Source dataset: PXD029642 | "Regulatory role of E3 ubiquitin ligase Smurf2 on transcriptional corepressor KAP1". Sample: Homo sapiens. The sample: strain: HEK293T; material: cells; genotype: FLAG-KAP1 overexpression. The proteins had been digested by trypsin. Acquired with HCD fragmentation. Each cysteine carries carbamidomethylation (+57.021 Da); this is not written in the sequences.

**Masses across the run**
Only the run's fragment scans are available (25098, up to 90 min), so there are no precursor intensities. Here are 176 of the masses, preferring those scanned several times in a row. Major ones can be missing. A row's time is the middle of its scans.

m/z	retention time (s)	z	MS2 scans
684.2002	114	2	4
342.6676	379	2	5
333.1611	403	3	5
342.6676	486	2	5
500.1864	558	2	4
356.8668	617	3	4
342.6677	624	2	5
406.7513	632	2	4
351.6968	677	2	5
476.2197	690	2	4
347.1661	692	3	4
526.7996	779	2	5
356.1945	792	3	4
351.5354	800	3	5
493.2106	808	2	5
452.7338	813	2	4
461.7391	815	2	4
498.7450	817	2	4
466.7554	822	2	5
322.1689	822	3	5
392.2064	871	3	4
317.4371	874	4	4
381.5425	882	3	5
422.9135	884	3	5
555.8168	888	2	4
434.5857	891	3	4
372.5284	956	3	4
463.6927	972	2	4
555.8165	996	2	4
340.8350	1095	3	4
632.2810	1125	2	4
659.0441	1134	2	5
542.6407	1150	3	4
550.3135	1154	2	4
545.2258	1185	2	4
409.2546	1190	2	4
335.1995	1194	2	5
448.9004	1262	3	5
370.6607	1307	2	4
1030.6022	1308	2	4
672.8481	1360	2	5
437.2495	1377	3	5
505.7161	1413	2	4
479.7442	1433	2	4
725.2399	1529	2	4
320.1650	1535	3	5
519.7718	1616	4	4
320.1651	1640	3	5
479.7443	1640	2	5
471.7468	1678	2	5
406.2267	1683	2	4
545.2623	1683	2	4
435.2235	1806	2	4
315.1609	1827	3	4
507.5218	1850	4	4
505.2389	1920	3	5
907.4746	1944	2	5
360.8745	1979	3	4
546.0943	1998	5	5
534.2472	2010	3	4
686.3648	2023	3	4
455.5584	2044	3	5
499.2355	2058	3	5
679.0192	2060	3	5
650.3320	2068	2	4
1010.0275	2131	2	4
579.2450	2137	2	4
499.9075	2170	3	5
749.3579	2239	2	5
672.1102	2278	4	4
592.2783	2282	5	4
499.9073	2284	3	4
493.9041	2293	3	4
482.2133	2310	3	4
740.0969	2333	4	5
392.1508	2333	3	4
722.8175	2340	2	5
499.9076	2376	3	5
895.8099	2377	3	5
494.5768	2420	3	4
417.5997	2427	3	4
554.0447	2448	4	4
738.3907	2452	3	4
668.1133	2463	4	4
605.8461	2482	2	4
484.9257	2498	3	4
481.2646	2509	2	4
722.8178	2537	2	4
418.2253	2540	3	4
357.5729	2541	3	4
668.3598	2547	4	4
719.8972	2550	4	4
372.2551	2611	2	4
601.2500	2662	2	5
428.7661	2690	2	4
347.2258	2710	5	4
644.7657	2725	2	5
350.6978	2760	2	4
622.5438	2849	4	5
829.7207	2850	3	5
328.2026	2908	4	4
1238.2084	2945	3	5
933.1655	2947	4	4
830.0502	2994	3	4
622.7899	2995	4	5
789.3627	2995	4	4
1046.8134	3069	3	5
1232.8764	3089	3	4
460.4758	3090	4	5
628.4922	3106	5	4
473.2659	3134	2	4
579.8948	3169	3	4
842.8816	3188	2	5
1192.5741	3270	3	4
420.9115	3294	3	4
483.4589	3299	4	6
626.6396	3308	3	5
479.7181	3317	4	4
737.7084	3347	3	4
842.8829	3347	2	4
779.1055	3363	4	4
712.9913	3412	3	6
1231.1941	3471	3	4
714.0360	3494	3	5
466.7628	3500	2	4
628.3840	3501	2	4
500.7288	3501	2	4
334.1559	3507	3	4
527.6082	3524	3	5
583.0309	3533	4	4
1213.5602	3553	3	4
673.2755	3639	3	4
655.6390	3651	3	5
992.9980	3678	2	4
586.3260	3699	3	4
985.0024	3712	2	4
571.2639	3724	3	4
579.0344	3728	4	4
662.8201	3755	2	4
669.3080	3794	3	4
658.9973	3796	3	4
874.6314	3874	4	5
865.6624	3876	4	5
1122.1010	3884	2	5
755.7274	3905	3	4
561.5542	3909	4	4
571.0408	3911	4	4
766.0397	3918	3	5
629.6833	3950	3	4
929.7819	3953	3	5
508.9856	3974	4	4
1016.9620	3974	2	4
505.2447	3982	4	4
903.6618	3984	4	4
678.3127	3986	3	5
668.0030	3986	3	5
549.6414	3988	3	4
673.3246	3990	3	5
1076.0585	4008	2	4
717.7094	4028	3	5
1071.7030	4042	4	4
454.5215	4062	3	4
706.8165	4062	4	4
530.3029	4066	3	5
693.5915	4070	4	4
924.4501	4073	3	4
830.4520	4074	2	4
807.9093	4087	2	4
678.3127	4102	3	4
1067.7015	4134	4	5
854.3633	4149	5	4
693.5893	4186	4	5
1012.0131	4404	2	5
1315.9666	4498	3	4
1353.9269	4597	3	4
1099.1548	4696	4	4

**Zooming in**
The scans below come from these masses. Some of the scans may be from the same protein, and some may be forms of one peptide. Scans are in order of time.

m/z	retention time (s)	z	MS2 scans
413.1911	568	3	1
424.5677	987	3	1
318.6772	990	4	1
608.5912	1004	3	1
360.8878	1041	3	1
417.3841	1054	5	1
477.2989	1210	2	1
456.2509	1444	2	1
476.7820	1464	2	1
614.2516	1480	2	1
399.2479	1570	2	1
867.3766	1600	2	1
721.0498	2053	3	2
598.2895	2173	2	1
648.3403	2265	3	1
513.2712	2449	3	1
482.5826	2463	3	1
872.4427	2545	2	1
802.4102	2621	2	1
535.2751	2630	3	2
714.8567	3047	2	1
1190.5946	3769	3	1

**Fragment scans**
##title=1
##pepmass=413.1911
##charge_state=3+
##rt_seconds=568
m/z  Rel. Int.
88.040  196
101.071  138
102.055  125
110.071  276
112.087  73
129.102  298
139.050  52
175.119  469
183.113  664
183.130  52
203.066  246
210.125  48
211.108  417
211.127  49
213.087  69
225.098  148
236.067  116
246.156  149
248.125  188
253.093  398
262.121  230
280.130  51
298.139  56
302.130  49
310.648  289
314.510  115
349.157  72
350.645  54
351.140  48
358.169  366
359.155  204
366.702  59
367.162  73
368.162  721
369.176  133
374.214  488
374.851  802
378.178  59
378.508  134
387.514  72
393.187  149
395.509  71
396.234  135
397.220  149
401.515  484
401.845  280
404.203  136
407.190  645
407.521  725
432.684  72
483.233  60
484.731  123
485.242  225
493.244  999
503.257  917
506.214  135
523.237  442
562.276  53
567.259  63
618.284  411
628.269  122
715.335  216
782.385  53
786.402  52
Fragment matches:
  175.119 y1
  246.156 y2
  374.214 y3
  503.257 y4
  618.284 y5
  715.335 y6
  358.169 y6++
  493.244 y8++
  374.851 y9+++
  253.093 b2
  523.237 b4
  262.121 b4++
  310.648 b5++
  368.162 b6++
  432.684 b7++
  485.242 y4-H2O
  484.731 y8-NH3++
  506.214 b4-NH3
  359.155 b6-H2O++
  88.040 a1
  225.098 a2
  407.190 precursor-H2O+++
  407.521 precursor-NH3+++
  213.087 internal-PD
  483.233 internal-RNPD
  101.071 imm Q
  102.055 imm E
  110.071 imm H
  112.087 imm R-NH3
Putative peptide: DHRNPDEQAR
Confidence: fairly high

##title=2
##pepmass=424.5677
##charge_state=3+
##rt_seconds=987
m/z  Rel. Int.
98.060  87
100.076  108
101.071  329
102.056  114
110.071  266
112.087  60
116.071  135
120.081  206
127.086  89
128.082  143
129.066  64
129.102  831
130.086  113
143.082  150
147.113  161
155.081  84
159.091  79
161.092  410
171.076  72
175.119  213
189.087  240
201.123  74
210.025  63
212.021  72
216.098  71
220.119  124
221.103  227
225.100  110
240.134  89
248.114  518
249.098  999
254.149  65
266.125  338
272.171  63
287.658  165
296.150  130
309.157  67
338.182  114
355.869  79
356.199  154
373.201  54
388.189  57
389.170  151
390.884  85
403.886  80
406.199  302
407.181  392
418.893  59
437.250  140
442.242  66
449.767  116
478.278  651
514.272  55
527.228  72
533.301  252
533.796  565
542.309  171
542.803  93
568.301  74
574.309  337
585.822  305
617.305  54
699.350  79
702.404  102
Fragment matches:
  175.119 y1
  338.182 y2
  437.250 y3
  574.309 y4
  287.658 y4++
  702.404 y5
  449.767 y7++
  478.278 y8++
  542.309 y9++
  585.822 y10++
  390.884 y10+++
  189.087 b2
  533.796 y9-NH3++
  171.076 b2-H2O
  161.092 a2
  418.893 precursor-NH3+++
  254.149 internal-GPV
  101.071 imm Q
  110.071 imm H
  112.087 imm R-NH3
Putative peptide: TSQGPVKHVYR
Confidence: high

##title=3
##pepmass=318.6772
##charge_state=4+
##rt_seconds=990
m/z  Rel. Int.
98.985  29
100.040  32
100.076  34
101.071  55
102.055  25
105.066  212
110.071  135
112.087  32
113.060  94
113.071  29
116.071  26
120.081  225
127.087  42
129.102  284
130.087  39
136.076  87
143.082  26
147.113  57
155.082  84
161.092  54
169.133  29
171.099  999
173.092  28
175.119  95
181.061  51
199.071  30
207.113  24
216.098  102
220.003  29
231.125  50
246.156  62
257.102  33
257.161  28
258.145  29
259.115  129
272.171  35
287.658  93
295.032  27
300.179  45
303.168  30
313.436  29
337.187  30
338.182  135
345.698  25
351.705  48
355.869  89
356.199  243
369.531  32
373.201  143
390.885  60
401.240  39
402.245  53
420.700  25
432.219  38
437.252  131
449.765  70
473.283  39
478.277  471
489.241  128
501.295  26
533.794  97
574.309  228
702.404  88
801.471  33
The same neutral mass as scan 2, in a different charge state and at about the same time. The peaks in common include scan 2's y2, y3, y4, y4++, y5, y7++, y8++ and y10+++.
Fragment matches:
  175.119 y1
  338.182 y2
  437.252 y3
  574.309 y4
  287.658 y4++
  702.404 y5
  351.705 y5++
  801.471 y6
  401.240 y6++
  449.765 y7++
  300.179 y7+++
  478.277 y8++
  390.885 y10+++
  533.794 y9-NH3++
  161.092 a2
  101.071 imm Q
  110.071 imm H
  112.087 imm R-NH3
  136.076 imm Y
Putative peptide: TSQGPVKHVYR
Confidence: high

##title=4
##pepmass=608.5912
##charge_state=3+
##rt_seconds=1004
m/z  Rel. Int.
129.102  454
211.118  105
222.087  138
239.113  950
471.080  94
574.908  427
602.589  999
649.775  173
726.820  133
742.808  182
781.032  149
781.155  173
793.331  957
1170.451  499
Fragment matches:
  1170.451 y9
  649.775 y10++
  742.808 y12++
  793.331 y13++
  574.908 y14+++
  239.113 b2
  129.102 y1-H2O
  211.118 a2
  602.589 precursor-H2O+++
Putative peptide: THTGEKPYECQECGK
Confidence: medium

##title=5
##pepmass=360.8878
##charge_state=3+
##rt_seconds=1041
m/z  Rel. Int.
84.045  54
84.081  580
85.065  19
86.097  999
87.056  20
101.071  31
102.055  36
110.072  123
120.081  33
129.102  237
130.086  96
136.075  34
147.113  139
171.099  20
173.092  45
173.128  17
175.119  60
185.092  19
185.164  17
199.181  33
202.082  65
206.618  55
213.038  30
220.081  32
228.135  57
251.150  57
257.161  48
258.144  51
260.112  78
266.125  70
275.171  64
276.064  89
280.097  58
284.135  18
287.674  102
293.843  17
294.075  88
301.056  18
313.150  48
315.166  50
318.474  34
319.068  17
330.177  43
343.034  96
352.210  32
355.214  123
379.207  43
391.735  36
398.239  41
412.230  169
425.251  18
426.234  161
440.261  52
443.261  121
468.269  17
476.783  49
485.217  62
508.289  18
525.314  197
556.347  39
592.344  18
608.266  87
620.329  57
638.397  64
Fragment matches:
  147.113 y1
  275.171 y2
  412.230 y3
  206.618 y3++
  525.314 y4
  638.397 y5
  476.783 y8++
  330.177 b3
  443.261 b4
  556.347 b5
  129.102 y1-H2O
  130.086 y1-NH3
  257.161 y2-H2O
  258.144 y2-NH3
  508.289 y4-NH3
  468.269 y8-NH3++
  313.150 b3-NH3
  425.251 b4-H2O
  426.234 b4-NH3
  355.214 precursor-NH3+++
  202.082 internal-SN
  228.135 internal-NL
  251.150 internal-IH
  266.125 internal-HQ
  315.166 internal-SNL
  379.207 internal-IHQ
  84.045 imm Q-NH3
  84.081 imm K-NH3
  86.097 imm L/I
  87.056 imm N
  101.071 imm Q
  110.072 imm H
Putative peptide: KSNLIIHQK
Confidence: high

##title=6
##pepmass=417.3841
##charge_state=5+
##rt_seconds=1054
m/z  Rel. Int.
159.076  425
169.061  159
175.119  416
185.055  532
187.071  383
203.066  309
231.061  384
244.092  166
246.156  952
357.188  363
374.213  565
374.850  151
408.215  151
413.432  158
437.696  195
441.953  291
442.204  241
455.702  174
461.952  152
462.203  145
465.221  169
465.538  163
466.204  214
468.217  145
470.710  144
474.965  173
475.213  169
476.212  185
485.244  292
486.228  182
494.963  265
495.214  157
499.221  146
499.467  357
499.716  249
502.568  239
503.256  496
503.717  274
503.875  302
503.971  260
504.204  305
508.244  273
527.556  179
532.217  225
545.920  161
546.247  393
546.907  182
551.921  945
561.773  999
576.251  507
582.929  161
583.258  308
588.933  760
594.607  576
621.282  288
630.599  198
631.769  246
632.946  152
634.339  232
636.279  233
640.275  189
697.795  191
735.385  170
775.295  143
Against scan 1, the neutral mass is about 845.33 Da heavier. The peaks in common include that scan's y1, y2, y3, y4 and y9+++.
Fragment matches:
  175.119 y1
  246.156 y2
  374.213 y3
  503.256 y4
  561.773 y9++
  374.850 y9+++
  465.221 y11+++
  508.244 y12+++
  551.921 y13+++
  594.607 y14+++
  632.946 y15+++
  187.071 b2
  527.556 b13+++
  357.188 y3-NH3
  485.244 y4-H2O
  486.228 y4-NH3
  169.061 b2-H2O
  159.076 a2
  203.066 internal-DD-CO
  231.061 internal-DD
  244.092 internal-DQ
  532.217 internal-MERD
Putative peptide: ADDQMERDHRNPDEQAR
Confidence: high

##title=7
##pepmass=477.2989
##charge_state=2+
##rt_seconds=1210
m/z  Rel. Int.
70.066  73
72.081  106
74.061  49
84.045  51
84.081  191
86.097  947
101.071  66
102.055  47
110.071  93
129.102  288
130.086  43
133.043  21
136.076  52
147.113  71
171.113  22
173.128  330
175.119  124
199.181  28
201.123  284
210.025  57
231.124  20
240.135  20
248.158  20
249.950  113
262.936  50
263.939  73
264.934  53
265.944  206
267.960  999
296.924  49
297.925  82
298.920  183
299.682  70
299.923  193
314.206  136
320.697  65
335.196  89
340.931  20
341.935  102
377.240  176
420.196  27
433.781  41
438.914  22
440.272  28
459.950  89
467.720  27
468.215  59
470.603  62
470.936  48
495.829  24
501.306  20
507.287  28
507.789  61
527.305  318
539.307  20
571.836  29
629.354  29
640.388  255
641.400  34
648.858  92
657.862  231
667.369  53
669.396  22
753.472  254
Fragment matches:
  175.119 y1
  440.272 y3
  527.305 y4
  640.388 y5
  320.697 y5++
  753.472 y6
  377.240 y6++
  433.781 y7++
  201.123 b2
  314.206 b3
  173.128 a2
  84.081 imm K-NH3
  86.097 imm L/I
  110.071 imm H
Putative peptide: SLLISHKR
Confidence: high

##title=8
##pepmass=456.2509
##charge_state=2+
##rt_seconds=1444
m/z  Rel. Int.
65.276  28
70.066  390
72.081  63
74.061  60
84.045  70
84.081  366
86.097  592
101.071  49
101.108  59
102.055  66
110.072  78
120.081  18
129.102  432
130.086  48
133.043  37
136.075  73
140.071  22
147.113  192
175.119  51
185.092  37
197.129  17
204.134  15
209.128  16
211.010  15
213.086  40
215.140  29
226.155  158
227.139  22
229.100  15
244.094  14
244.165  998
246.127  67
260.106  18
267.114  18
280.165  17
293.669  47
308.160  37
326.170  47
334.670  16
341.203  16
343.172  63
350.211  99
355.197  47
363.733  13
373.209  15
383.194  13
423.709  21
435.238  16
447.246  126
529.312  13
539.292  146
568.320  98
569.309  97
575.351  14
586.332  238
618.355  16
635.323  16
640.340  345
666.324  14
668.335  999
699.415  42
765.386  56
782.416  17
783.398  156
Fragment matches:
  147.113 y1
  244.165 y2
  373.209 y3
  529.312 y4
  586.332 y5
  293.669 y5++
  699.415 y6
  350.211 y6++
  213.086 b2
  326.170 b3
  383.194 b4
  539.292 b5
  668.335 b6
  334.670 b6++
  765.386 b7
  129.102 y1-H2O
  130.086 y1-NH3
  226.155 y2-H2O
  227.139 y2-NH3
  355.197 y3-H2O
  568.320 y5-H2O
  569.309 y5-NH3
  341.203 y6-H2O++
  308.160 b3-H2O
  84.045 a1
  185.092 a2
  640.340 a6
  447.246 precursor-H2O++
  197.129 internal-TL-H2O
  215.140 internal-TL
  343.172 internal-GRE
  70.066 imm P
  74.061 imm T
  84.081 imm K-NH3
  86.097 imm L/I
  101.071 imm Q
  101.108 imm K
  102.055 imm E
Putative peptide: [-17.0265]-QTLGREPK
Confidence: high

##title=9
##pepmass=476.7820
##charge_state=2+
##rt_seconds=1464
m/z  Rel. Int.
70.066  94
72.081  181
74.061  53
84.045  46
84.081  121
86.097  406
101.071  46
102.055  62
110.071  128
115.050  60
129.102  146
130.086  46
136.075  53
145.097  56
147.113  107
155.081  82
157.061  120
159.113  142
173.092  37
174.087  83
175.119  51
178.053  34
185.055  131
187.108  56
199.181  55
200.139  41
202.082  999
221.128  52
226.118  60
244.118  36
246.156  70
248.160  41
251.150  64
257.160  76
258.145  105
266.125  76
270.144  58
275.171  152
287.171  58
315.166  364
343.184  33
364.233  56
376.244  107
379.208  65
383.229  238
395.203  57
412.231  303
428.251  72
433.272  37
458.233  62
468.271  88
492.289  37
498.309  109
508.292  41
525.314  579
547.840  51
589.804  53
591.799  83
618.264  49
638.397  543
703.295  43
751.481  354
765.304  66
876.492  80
Relative to scan 5, the neutral mass is about 128.09 Da lighter. Shared peaks include scan 5's y1, y2, y3, y4 and y5. Shifted by that mass: scan 5's b3 to 202.082 (b2 here), b4 to 315.166 (b3 here), b5 to 428.251 (b4 here).
Fragment matches:
  147.113 y1
  275.171 y2
  412.231 y3
  525.314 y4
  638.397 y5
  751.481 y6
  376.244 y6++
  202.082 b2
  315.166 b3
  428.251 b4
  129.102 y1-H2O
  130.086 y1-NH3
  257.160 y2-H2O
  258.145 y2-NH3
  395.203 y3-NH3
  508.292 y4-NH3
  185.055 b2-NH3
  174.087 a2
  287.171 a3
  468.271 precursor-NH3++
  251.150 internal-IH
  266.125 internal-HQ
  364.233 internal-IIH
  379.208 internal-IHQ
  492.289 internal-IIHQ
  84.045 imm Q-NH3
  84.081 imm K-NH3
  86.097 imm L/I
  101.071 imm Q
  110.071 imm H
Putative peptide: SNLIIHQK
Confidence: high

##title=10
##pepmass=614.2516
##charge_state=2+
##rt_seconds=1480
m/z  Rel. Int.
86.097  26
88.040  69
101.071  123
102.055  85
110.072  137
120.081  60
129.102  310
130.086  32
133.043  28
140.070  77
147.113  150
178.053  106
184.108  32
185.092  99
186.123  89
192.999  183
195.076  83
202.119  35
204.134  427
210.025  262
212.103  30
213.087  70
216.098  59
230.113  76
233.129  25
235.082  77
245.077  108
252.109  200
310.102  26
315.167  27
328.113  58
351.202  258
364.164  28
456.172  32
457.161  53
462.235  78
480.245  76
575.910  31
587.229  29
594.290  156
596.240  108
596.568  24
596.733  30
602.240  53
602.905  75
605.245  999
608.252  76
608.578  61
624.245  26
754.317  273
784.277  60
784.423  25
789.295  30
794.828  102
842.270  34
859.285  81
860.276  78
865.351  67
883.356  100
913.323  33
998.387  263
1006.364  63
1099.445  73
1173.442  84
Fragment matches:
  147.113 y1
  204.134 y2
  351.202 y3
  480.245 y4
  594.290 y5
  754.317 y6
  883.356 y7
  998.387 y8
  230.113 b2
  129.102 y1-H2O
  130.086 y1-NH3
  186.123 y2-H2O
  462.235 y4-H2O
  865.351 y7-H2O
  212.103 b2-H2O
  213.087 b2-NH3
  328.113 b3-NH3
  456.172 b4-H2O
  457.161 b4-NH3
  859.285 b7-H2O
  860.276 b7-NH3
  1006.364 b8-H2O
  101.071 a1
  202.119 a2
  605.245 precursor-H2O++
  245.077 internal-DE
  88.040 imm D
  102.055 imm E
  120.081 imm F
  133.043 imm C(cam)
Putative peptide: QTDECNEFGK
Confidence: high

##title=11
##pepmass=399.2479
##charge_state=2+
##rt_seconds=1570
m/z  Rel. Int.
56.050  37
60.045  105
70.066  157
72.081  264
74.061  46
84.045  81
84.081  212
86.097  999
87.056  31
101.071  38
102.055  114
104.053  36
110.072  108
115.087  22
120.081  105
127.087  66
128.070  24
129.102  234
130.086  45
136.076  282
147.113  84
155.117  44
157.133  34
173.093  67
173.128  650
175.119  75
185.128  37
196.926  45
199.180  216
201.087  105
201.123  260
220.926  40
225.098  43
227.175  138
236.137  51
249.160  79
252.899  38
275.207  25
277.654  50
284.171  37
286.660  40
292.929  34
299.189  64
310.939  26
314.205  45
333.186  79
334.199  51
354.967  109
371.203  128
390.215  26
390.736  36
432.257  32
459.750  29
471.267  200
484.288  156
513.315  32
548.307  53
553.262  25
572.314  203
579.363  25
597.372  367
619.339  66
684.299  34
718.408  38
Against scan 7, the neutral mass is about 156.10 Da lighter. Shared peaks include scan 7's b2 and b3. Shifted by that mass, divided by the ion's charge: scan 7's y3 to 284.171 (y2 here), y4 to 371.203 (y3 here), y5 to 484.288 (y4 here), y6 to 597.372 (y5 here), y6++ to 299.189 (y5++ here).
Fragment matches:
  147.113 y1
  284.171 y2
  371.203 y3
  484.288 y4
  597.372 y5
  299.189 y5++
  201.123 b2
  314.205 b3
  129.102 y1-H2O
  130.086 y1-NH3
  579.363 y5-H2O
  60.045 a1
  173.128 a2
  390.736 precursor-NH3++
  199.180 internal-LL-CO
  225.098 internal-SH
  227.175 internal-LL
  84.081 imm K-NH3
  86.097 imm L/I
  110.072 imm H
Putative peptide: SLLISHK
Confidence: high

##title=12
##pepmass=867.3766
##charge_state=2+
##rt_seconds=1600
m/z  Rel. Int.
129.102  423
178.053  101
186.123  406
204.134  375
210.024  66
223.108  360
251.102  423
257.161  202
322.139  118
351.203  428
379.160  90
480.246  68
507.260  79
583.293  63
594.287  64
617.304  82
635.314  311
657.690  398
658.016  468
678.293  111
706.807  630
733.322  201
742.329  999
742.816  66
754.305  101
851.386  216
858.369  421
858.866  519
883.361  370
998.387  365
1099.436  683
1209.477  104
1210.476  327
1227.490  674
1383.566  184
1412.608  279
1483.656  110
Relative to scan 10, this peptide measures about 506.25 Da heavier. The peaks in common include that scan's y2, y3, y4, y5, y7 and y8.
Fragment matches:
  204.134 y2
  351.203 y3
  480.246 y4
  594.287 y5
  883.361 y7
  998.387 y8
  1099.436 y9
  1227.490 y10
  678.293 y11++
  1412.608 y12
  706.807 y12++
  1483.656 y13
  742.329 y13++
  251.102 b2
  322.139 b3
  379.160 b4
  507.260 b5
  635.314 b6
  851.386 b8
  129.102 y1-H2O
  186.123 y2-H2O
  1209.477 y10-H2O
  1210.476 y10-NH3
  733.322 y13-H2O++
  617.304 b6-H2O
  223.108 a2
  858.369 precursor-H2O++
  858.866 precursor-NH3++
  257.161 internal-KQ
Putative peptide: SYAGKQTDECNEFGK
Confidence: high

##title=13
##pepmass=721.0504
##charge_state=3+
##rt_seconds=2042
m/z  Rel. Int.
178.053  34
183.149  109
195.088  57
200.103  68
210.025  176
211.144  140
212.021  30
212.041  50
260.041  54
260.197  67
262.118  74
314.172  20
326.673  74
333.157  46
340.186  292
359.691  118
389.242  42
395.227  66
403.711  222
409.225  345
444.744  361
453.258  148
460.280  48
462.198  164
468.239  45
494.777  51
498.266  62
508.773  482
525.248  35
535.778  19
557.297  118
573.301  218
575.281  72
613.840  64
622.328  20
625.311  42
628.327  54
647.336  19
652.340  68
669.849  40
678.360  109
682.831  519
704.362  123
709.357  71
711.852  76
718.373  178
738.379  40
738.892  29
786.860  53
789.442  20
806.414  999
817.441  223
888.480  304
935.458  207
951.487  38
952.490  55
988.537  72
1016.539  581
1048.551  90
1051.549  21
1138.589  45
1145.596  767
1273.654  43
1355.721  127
Fragment matches:
  498.266 y4
  652.340 y6
  326.673 y6++
  709.357 y7
  806.414 y8
  403.711 y8++
  935.458 y9
  1048.551 y10
  1145.596 y11
  573.301 y11++
  1273.654 y12
  195.088 b2
  647.336 b7
  718.373 b8
  359.691 b8++
  817.441 b9
  409.225 b9++
  888.480 b10
  444.744 b10++
  1016.539 b11
  508.773 b11++
  557.297 b12++
  613.840 b13++
  1355.721 b14
  678.360 b14++
  628.327 y12-H2O++
  669.849 b14-NH3++
  789.442 a9
  988.537 a11
  183.149 internal-PL-CO
  200.103 internal-AQ
  211.144 internal-PL
  340.186 internal-PLE
Putative peptide: GHGRPAAAVAQPLEPGPGPPER
Confidence: high

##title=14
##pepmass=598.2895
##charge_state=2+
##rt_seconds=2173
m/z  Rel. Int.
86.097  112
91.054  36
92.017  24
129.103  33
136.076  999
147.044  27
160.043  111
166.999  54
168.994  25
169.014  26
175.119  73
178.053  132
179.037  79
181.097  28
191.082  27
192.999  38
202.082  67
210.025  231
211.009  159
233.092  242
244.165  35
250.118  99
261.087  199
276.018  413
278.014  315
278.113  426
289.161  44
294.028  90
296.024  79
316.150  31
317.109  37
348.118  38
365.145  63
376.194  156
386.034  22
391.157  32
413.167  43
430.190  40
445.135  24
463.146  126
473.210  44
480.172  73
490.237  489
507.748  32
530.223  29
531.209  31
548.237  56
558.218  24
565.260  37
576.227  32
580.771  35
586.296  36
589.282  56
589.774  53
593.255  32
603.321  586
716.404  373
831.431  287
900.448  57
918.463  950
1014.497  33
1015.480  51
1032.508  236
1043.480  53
Fragment matches:
  175.119 y1
  289.161 y2
  376.194 y3
  490.237 y4
  603.321 y5
  716.404 y6
  831.431 y7
  918.463 y8
  1032.508 y9
  278.113 b2
  365.145 b3
  480.172 b4
  593.255 b5
  473.210 y4-NH3
  586.296 y5-NH3
  900.448 y8-H2O
  1014.497 y9-H2O
  1015.480 y9-NH3
  507.748 y9-H2O++
  261.087 b2-NH3
  348.118 b3-NH3
  463.146 b4-NH3
  576.227 b5-NH3
  250.118 a2
  565.260 a5
  589.282 precursor-H2O++
  589.774 precursor-NH3++
  202.082 internal-NS
  316.150 internal-SDL
  317.109 internal-NSD
  430.190 internal-NSDL
  86.097 imm L/I
  136.076 imm Y
Putative peptide: YNSDLLNSNR
Confidence: high

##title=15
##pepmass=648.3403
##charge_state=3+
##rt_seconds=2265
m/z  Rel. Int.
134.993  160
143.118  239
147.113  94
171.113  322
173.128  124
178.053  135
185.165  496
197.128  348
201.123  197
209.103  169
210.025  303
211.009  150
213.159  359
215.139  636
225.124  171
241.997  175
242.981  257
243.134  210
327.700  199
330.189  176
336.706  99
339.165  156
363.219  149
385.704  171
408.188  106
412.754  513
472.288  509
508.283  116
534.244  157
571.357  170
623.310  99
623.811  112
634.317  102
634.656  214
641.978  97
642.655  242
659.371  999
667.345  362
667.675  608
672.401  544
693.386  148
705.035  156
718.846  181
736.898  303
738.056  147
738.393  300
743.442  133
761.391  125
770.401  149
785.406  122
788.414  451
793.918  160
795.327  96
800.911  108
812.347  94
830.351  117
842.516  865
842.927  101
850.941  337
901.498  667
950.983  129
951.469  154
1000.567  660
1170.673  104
Fragment matches:
  147.113 y1
  659.371 y6
  330.189 y6++
  788.414 y7
  901.498 y8
  1000.567 y9
  1170.673 y11
  693.386 y13++
  736.898 y14++
  793.918 y15++
  850.941 y16++
  243.134 b2
  201.123 y2-NH3
  770.401 y7-H2O
  385.704 y7-H2O++
  785.406 y15-NH3++
  225.124 b2-H2O
  339.165 b3-H2O
  812.347 b8-H2O
  215.139 a2
Putative peptide: ELNNSTNGIVIEPSEKAK
Confidence: high

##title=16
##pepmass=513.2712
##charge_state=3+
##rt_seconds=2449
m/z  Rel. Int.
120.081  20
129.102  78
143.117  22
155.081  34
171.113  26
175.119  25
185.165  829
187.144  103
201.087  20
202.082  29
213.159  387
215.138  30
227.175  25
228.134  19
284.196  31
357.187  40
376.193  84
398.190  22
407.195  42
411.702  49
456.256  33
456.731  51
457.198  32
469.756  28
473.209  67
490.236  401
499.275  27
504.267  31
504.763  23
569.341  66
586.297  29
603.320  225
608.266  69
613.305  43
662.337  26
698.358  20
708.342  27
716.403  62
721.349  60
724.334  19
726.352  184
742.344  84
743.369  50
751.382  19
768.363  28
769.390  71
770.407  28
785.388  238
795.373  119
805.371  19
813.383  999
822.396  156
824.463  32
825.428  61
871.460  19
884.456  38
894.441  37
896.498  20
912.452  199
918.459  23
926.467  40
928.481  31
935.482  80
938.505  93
Against scan 14, the neutral mass is about 342.23 Da heavier. The peaks in common include that scan's y1, y3, y4, y5, y6 and y8. Moved by the same mass: that scan's b4 to 822.396 (b7 here), b5 to 935.482 (b8 here).
Fragment matches:
  175.119 y1
  376.193 y3
  490.236 y4
  603.320 y5
  716.403 y6
  918.459 y8
  662.337 y11++
  215.138 b2
  822.396 b7
  411.702 b7++
  935.482 b8
  473.209 y4-NH3
  586.297 y5-NH3
  805.371 b7-NH3
  187.144 a2
Putative peptide: TLKYNSDLLNSNR
Confidence: high

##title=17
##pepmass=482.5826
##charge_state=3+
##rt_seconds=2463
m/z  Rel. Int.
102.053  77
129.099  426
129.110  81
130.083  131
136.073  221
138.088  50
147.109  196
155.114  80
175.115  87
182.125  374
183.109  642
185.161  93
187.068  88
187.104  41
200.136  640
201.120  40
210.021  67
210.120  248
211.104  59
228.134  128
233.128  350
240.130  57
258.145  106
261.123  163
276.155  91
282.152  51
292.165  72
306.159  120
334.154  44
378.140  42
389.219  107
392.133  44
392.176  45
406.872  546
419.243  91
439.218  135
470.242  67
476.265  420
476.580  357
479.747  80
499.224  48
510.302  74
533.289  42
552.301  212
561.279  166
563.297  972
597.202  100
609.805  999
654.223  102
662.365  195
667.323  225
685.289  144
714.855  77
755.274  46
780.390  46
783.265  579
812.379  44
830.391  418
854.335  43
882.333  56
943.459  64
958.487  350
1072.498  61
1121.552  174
Fragment matches:
  276.155 y2
  439.218 y3
  552.301 y4
  667.323 y5
  830.391 y6
  958.487 y7
  479.747 y7++
  1121.552 y8
  561.279 y8++
  609.805 y9++
  406.872 y9+++
  228.134 b2
  258.145 y2-H2O
  812.379 y6-H2O
  470.242 b4-H2O
  476.580 precursor-H2O+++
  389.219 internal-PYK
  780.390 internal-PYKYDL
Putative peptide: QVPYKYDLYEK
Confidence: high

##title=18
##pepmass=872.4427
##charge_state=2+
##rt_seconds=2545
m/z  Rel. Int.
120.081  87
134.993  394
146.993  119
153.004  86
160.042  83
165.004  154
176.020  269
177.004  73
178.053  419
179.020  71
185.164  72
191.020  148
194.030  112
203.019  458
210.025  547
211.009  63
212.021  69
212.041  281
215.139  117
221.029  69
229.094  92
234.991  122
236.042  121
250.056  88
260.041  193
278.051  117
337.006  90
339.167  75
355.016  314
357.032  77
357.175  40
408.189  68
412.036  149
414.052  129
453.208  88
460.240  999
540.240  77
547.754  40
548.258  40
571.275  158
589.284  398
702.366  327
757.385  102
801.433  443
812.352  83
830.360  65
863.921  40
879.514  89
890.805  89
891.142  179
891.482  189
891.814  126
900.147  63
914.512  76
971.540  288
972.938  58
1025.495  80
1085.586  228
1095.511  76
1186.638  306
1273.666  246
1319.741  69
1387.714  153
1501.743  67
Compared with scan 15, the neutral mass is about 199.13 Da lighter. Moved by the same mass: scan 15's y6 to 460.240 (y4 here), y7 to 589.284 (y5 here), y8 to 702.366 (y6 here), y9 to 801.433 (y7 here), y11 to 971.540 (y9 here).
Fragment matches:
  460.240 y4
  589.284 y5
  702.366 y6
  801.433 y7
  914.512 y8
  971.540 y9
  1085.586 y10
  1186.638 y11
  1273.666 y12
  1387.714 y13
  1501.743 y14
  357.175 b3
  830.360 b8
  571.275 y5-H2O
  339.167 b3-H2O
  453.208 b4-H2O
  540.240 b5-H2O
  812.352 b8-H2O
  1025.495 b10-NH3
  215.139 a2
  863.921 precursor-NH3++
  229.094 internal-NN
Putative peptide: ELNNSTNGIVIEPSEK
Confidence: high

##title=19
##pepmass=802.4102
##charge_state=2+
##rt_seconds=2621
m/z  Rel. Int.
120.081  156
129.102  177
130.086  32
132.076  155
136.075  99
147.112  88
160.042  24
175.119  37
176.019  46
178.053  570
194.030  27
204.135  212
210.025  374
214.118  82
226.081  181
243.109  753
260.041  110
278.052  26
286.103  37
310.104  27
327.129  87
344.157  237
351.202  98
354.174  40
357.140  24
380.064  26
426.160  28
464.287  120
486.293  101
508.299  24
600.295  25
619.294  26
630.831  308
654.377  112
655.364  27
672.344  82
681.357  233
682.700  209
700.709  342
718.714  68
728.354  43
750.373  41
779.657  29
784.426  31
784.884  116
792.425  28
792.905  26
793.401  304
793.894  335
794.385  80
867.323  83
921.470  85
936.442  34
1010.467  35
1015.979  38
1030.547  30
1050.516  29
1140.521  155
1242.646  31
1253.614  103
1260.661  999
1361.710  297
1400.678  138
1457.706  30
Fragment matches:
  147.112 y1
  204.135 y2
  351.202 y3
  464.287 y4
  792.425 y7
  921.470 y8
  1050.516 y9
  1260.661 y11
  630.831 y11++
  1361.710 y12
  681.357 y12++
  243.109 b2
  344.157 b3
  1140.521 b10
  1253.614 b11
  1400.678 b12
  1457.706 b13
  129.102 y1-H2O
  130.086 y1-NH3
  1242.646 y11-H2O
  672.344 y12-H2O++
  226.081 b2-NH3
  327.129 b3-NH3
  793.401 precursor-H2O++
  793.894 precursor-NH3++
  120.081 imm F
Putative peptide: NQTPIEERGDLFGK
Confidence: high

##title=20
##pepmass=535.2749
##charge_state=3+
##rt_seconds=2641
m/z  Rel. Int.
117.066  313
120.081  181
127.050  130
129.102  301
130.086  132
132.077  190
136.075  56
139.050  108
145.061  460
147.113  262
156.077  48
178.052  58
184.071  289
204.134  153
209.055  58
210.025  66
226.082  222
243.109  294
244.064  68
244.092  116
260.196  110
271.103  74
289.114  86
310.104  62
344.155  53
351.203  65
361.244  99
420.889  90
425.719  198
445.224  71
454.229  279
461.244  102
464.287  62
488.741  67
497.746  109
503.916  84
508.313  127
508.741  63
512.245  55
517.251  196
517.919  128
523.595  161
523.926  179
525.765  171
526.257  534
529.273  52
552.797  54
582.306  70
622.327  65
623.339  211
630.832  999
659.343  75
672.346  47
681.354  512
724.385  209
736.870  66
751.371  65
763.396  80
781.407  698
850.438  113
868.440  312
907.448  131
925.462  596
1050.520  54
The same neutral mass as scan 19, at another charge and at about the same time. Shared peaks include scan 19's b3, y1, y2, y3, y4, y9, y11++ and y12++.
Fragment matches:
  147.113 y1
  204.134 y2
  351.203 y3
  464.287 y4
  461.244 y8++
  1050.520 y9
  525.765 y9++
  582.306 y10++
  630.832 y11++
  420.889 y11+++
  681.354 y12++
  243.109 b2
  344.155 b3
  129.102 y1-H2O
  130.086 y1-NH3
  517.251 y9-NH3++
  672.346 y12-H2O++
  736.870 y13-NH3++
  226.082 b2-NH3
  529.273 precursor-H2O+++
  120.081 imm F
Putative peptide: NQTPIEERGDLFGK
Confidence: high

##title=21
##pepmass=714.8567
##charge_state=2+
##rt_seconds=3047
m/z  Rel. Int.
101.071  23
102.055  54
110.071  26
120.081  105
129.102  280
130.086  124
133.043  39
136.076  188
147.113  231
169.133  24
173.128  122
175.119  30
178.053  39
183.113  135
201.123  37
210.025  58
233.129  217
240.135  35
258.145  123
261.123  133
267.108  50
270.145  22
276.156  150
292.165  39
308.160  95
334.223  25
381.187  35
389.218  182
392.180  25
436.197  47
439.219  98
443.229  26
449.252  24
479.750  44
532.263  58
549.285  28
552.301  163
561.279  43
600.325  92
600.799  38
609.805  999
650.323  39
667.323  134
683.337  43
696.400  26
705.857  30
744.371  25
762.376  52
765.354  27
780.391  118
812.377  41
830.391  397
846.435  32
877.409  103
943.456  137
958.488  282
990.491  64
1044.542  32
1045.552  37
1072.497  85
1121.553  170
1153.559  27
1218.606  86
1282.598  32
Against scan 17, the neutral mass is about 17.03 Da lighter. Recurring here: that scan's y4, y5, y6, y7, y7++, y8, y8++ and y9++.
Fragment matches:
  147.113 y1
  276.156 y2
  439.219 y3
  552.301 y4
  667.323 y5
  830.391 y6
  958.488 y7
  479.750 y7++
  1121.553 y8
  561.279 y8++
  1218.606 y9
  609.805 y9++
  308.160 b3
  762.376 b6
  877.409 b7
  990.491 b8
  1153.559 b9
  1282.598 b10
  129.102 y1-H2O
  130.086 y1-NH3
  258.145 y2-H2O
  812.377 y6-H2O
  600.799 y9-H2O++
  744.371 b6-H2O
  183.113 a2
  705.857 precursor-H2O++
  233.129 internal-PY-CO
  261.123 internal-PY
  292.165 internal-YK
  389.218 internal-PYK
  392.180 internal-YDL
  780.391 internal-PYKYDL
  101.071 imm Q
  102.055 imm E
  136.076 imm Y
Putative peptide: [-17.0265]-QVPYKYDLYEK
Confidence: high

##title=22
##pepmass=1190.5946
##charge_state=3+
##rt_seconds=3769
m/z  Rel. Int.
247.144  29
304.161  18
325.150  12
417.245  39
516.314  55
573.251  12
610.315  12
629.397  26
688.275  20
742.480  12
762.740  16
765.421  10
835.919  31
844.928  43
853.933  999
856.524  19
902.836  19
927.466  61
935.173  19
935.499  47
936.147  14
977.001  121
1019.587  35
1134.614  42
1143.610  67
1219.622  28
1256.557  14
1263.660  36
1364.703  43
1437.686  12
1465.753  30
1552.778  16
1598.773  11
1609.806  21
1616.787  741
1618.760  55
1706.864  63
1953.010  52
Fragment matches: none
Putative peptide: not identified

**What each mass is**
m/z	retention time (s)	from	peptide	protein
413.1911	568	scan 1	DHRNPDEQAR	ZFP1
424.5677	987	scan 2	TSQGPVKHVYR	KCTD2
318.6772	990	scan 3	TSQGPVKHVYR	KCTD2
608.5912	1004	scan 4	THTGEKPYECQECGK (uncertain)	-
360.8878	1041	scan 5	KSNLIIHQK	ZFP1
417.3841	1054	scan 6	ADDQMERDHRNPDEQAR	ZFP1
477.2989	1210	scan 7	SLLISHKR	ZFP1
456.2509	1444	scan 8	[-17.0265]-QTLGREPK	KCTD2
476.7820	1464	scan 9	SNLIIHQK	ZFP1
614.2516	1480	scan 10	QTDECNEFGK	ZFP1
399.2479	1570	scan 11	SLLISHK	ZFP1
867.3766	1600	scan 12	SYAGKQTDECNEFGK	ZFP1
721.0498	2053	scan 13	GHGRPAAAVAQPLEPGPGPPER	KCTD2
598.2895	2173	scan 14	YNSDLLNSNR	ZFP1
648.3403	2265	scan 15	ELNNSTNGIVIEPSEKAK	KCTD2
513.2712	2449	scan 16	TLKYNSDLLNSNR	ZFP1
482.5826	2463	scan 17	QVPYKYDLYEK	ZFP1
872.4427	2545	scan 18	ELNNSTNGIVIEPSEK	KCTD2
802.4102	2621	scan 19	NQTPIEERGDLFGK	ZFP1
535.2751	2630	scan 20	NQTPIEERGDLFGK	ZFP1
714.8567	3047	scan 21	[-17.0265]-QVPYKYDLYEK	ZFP1
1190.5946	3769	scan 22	unknown	-

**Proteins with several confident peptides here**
- Scans 1, 5, 6, 7, 9, 10, 11, 12, 14, 16, 17, 19, 20 and 21: 12 peptides of Zinc finger protein 1 homolog (ZFP1, Q6P2D0). These scans cover residues 52-68, 75-88, 101-139, 197-204 and 308-316 of its 407 residues.
- Scans 2, 3, 8, 13, 15 and 18: 5 peptides of BTB/POZ domain-containing protein KCTD2 (KCTD2, Q14681). These scans cover residues 43-64, 88-95, 178-188 and 237-254 of its 263 residues.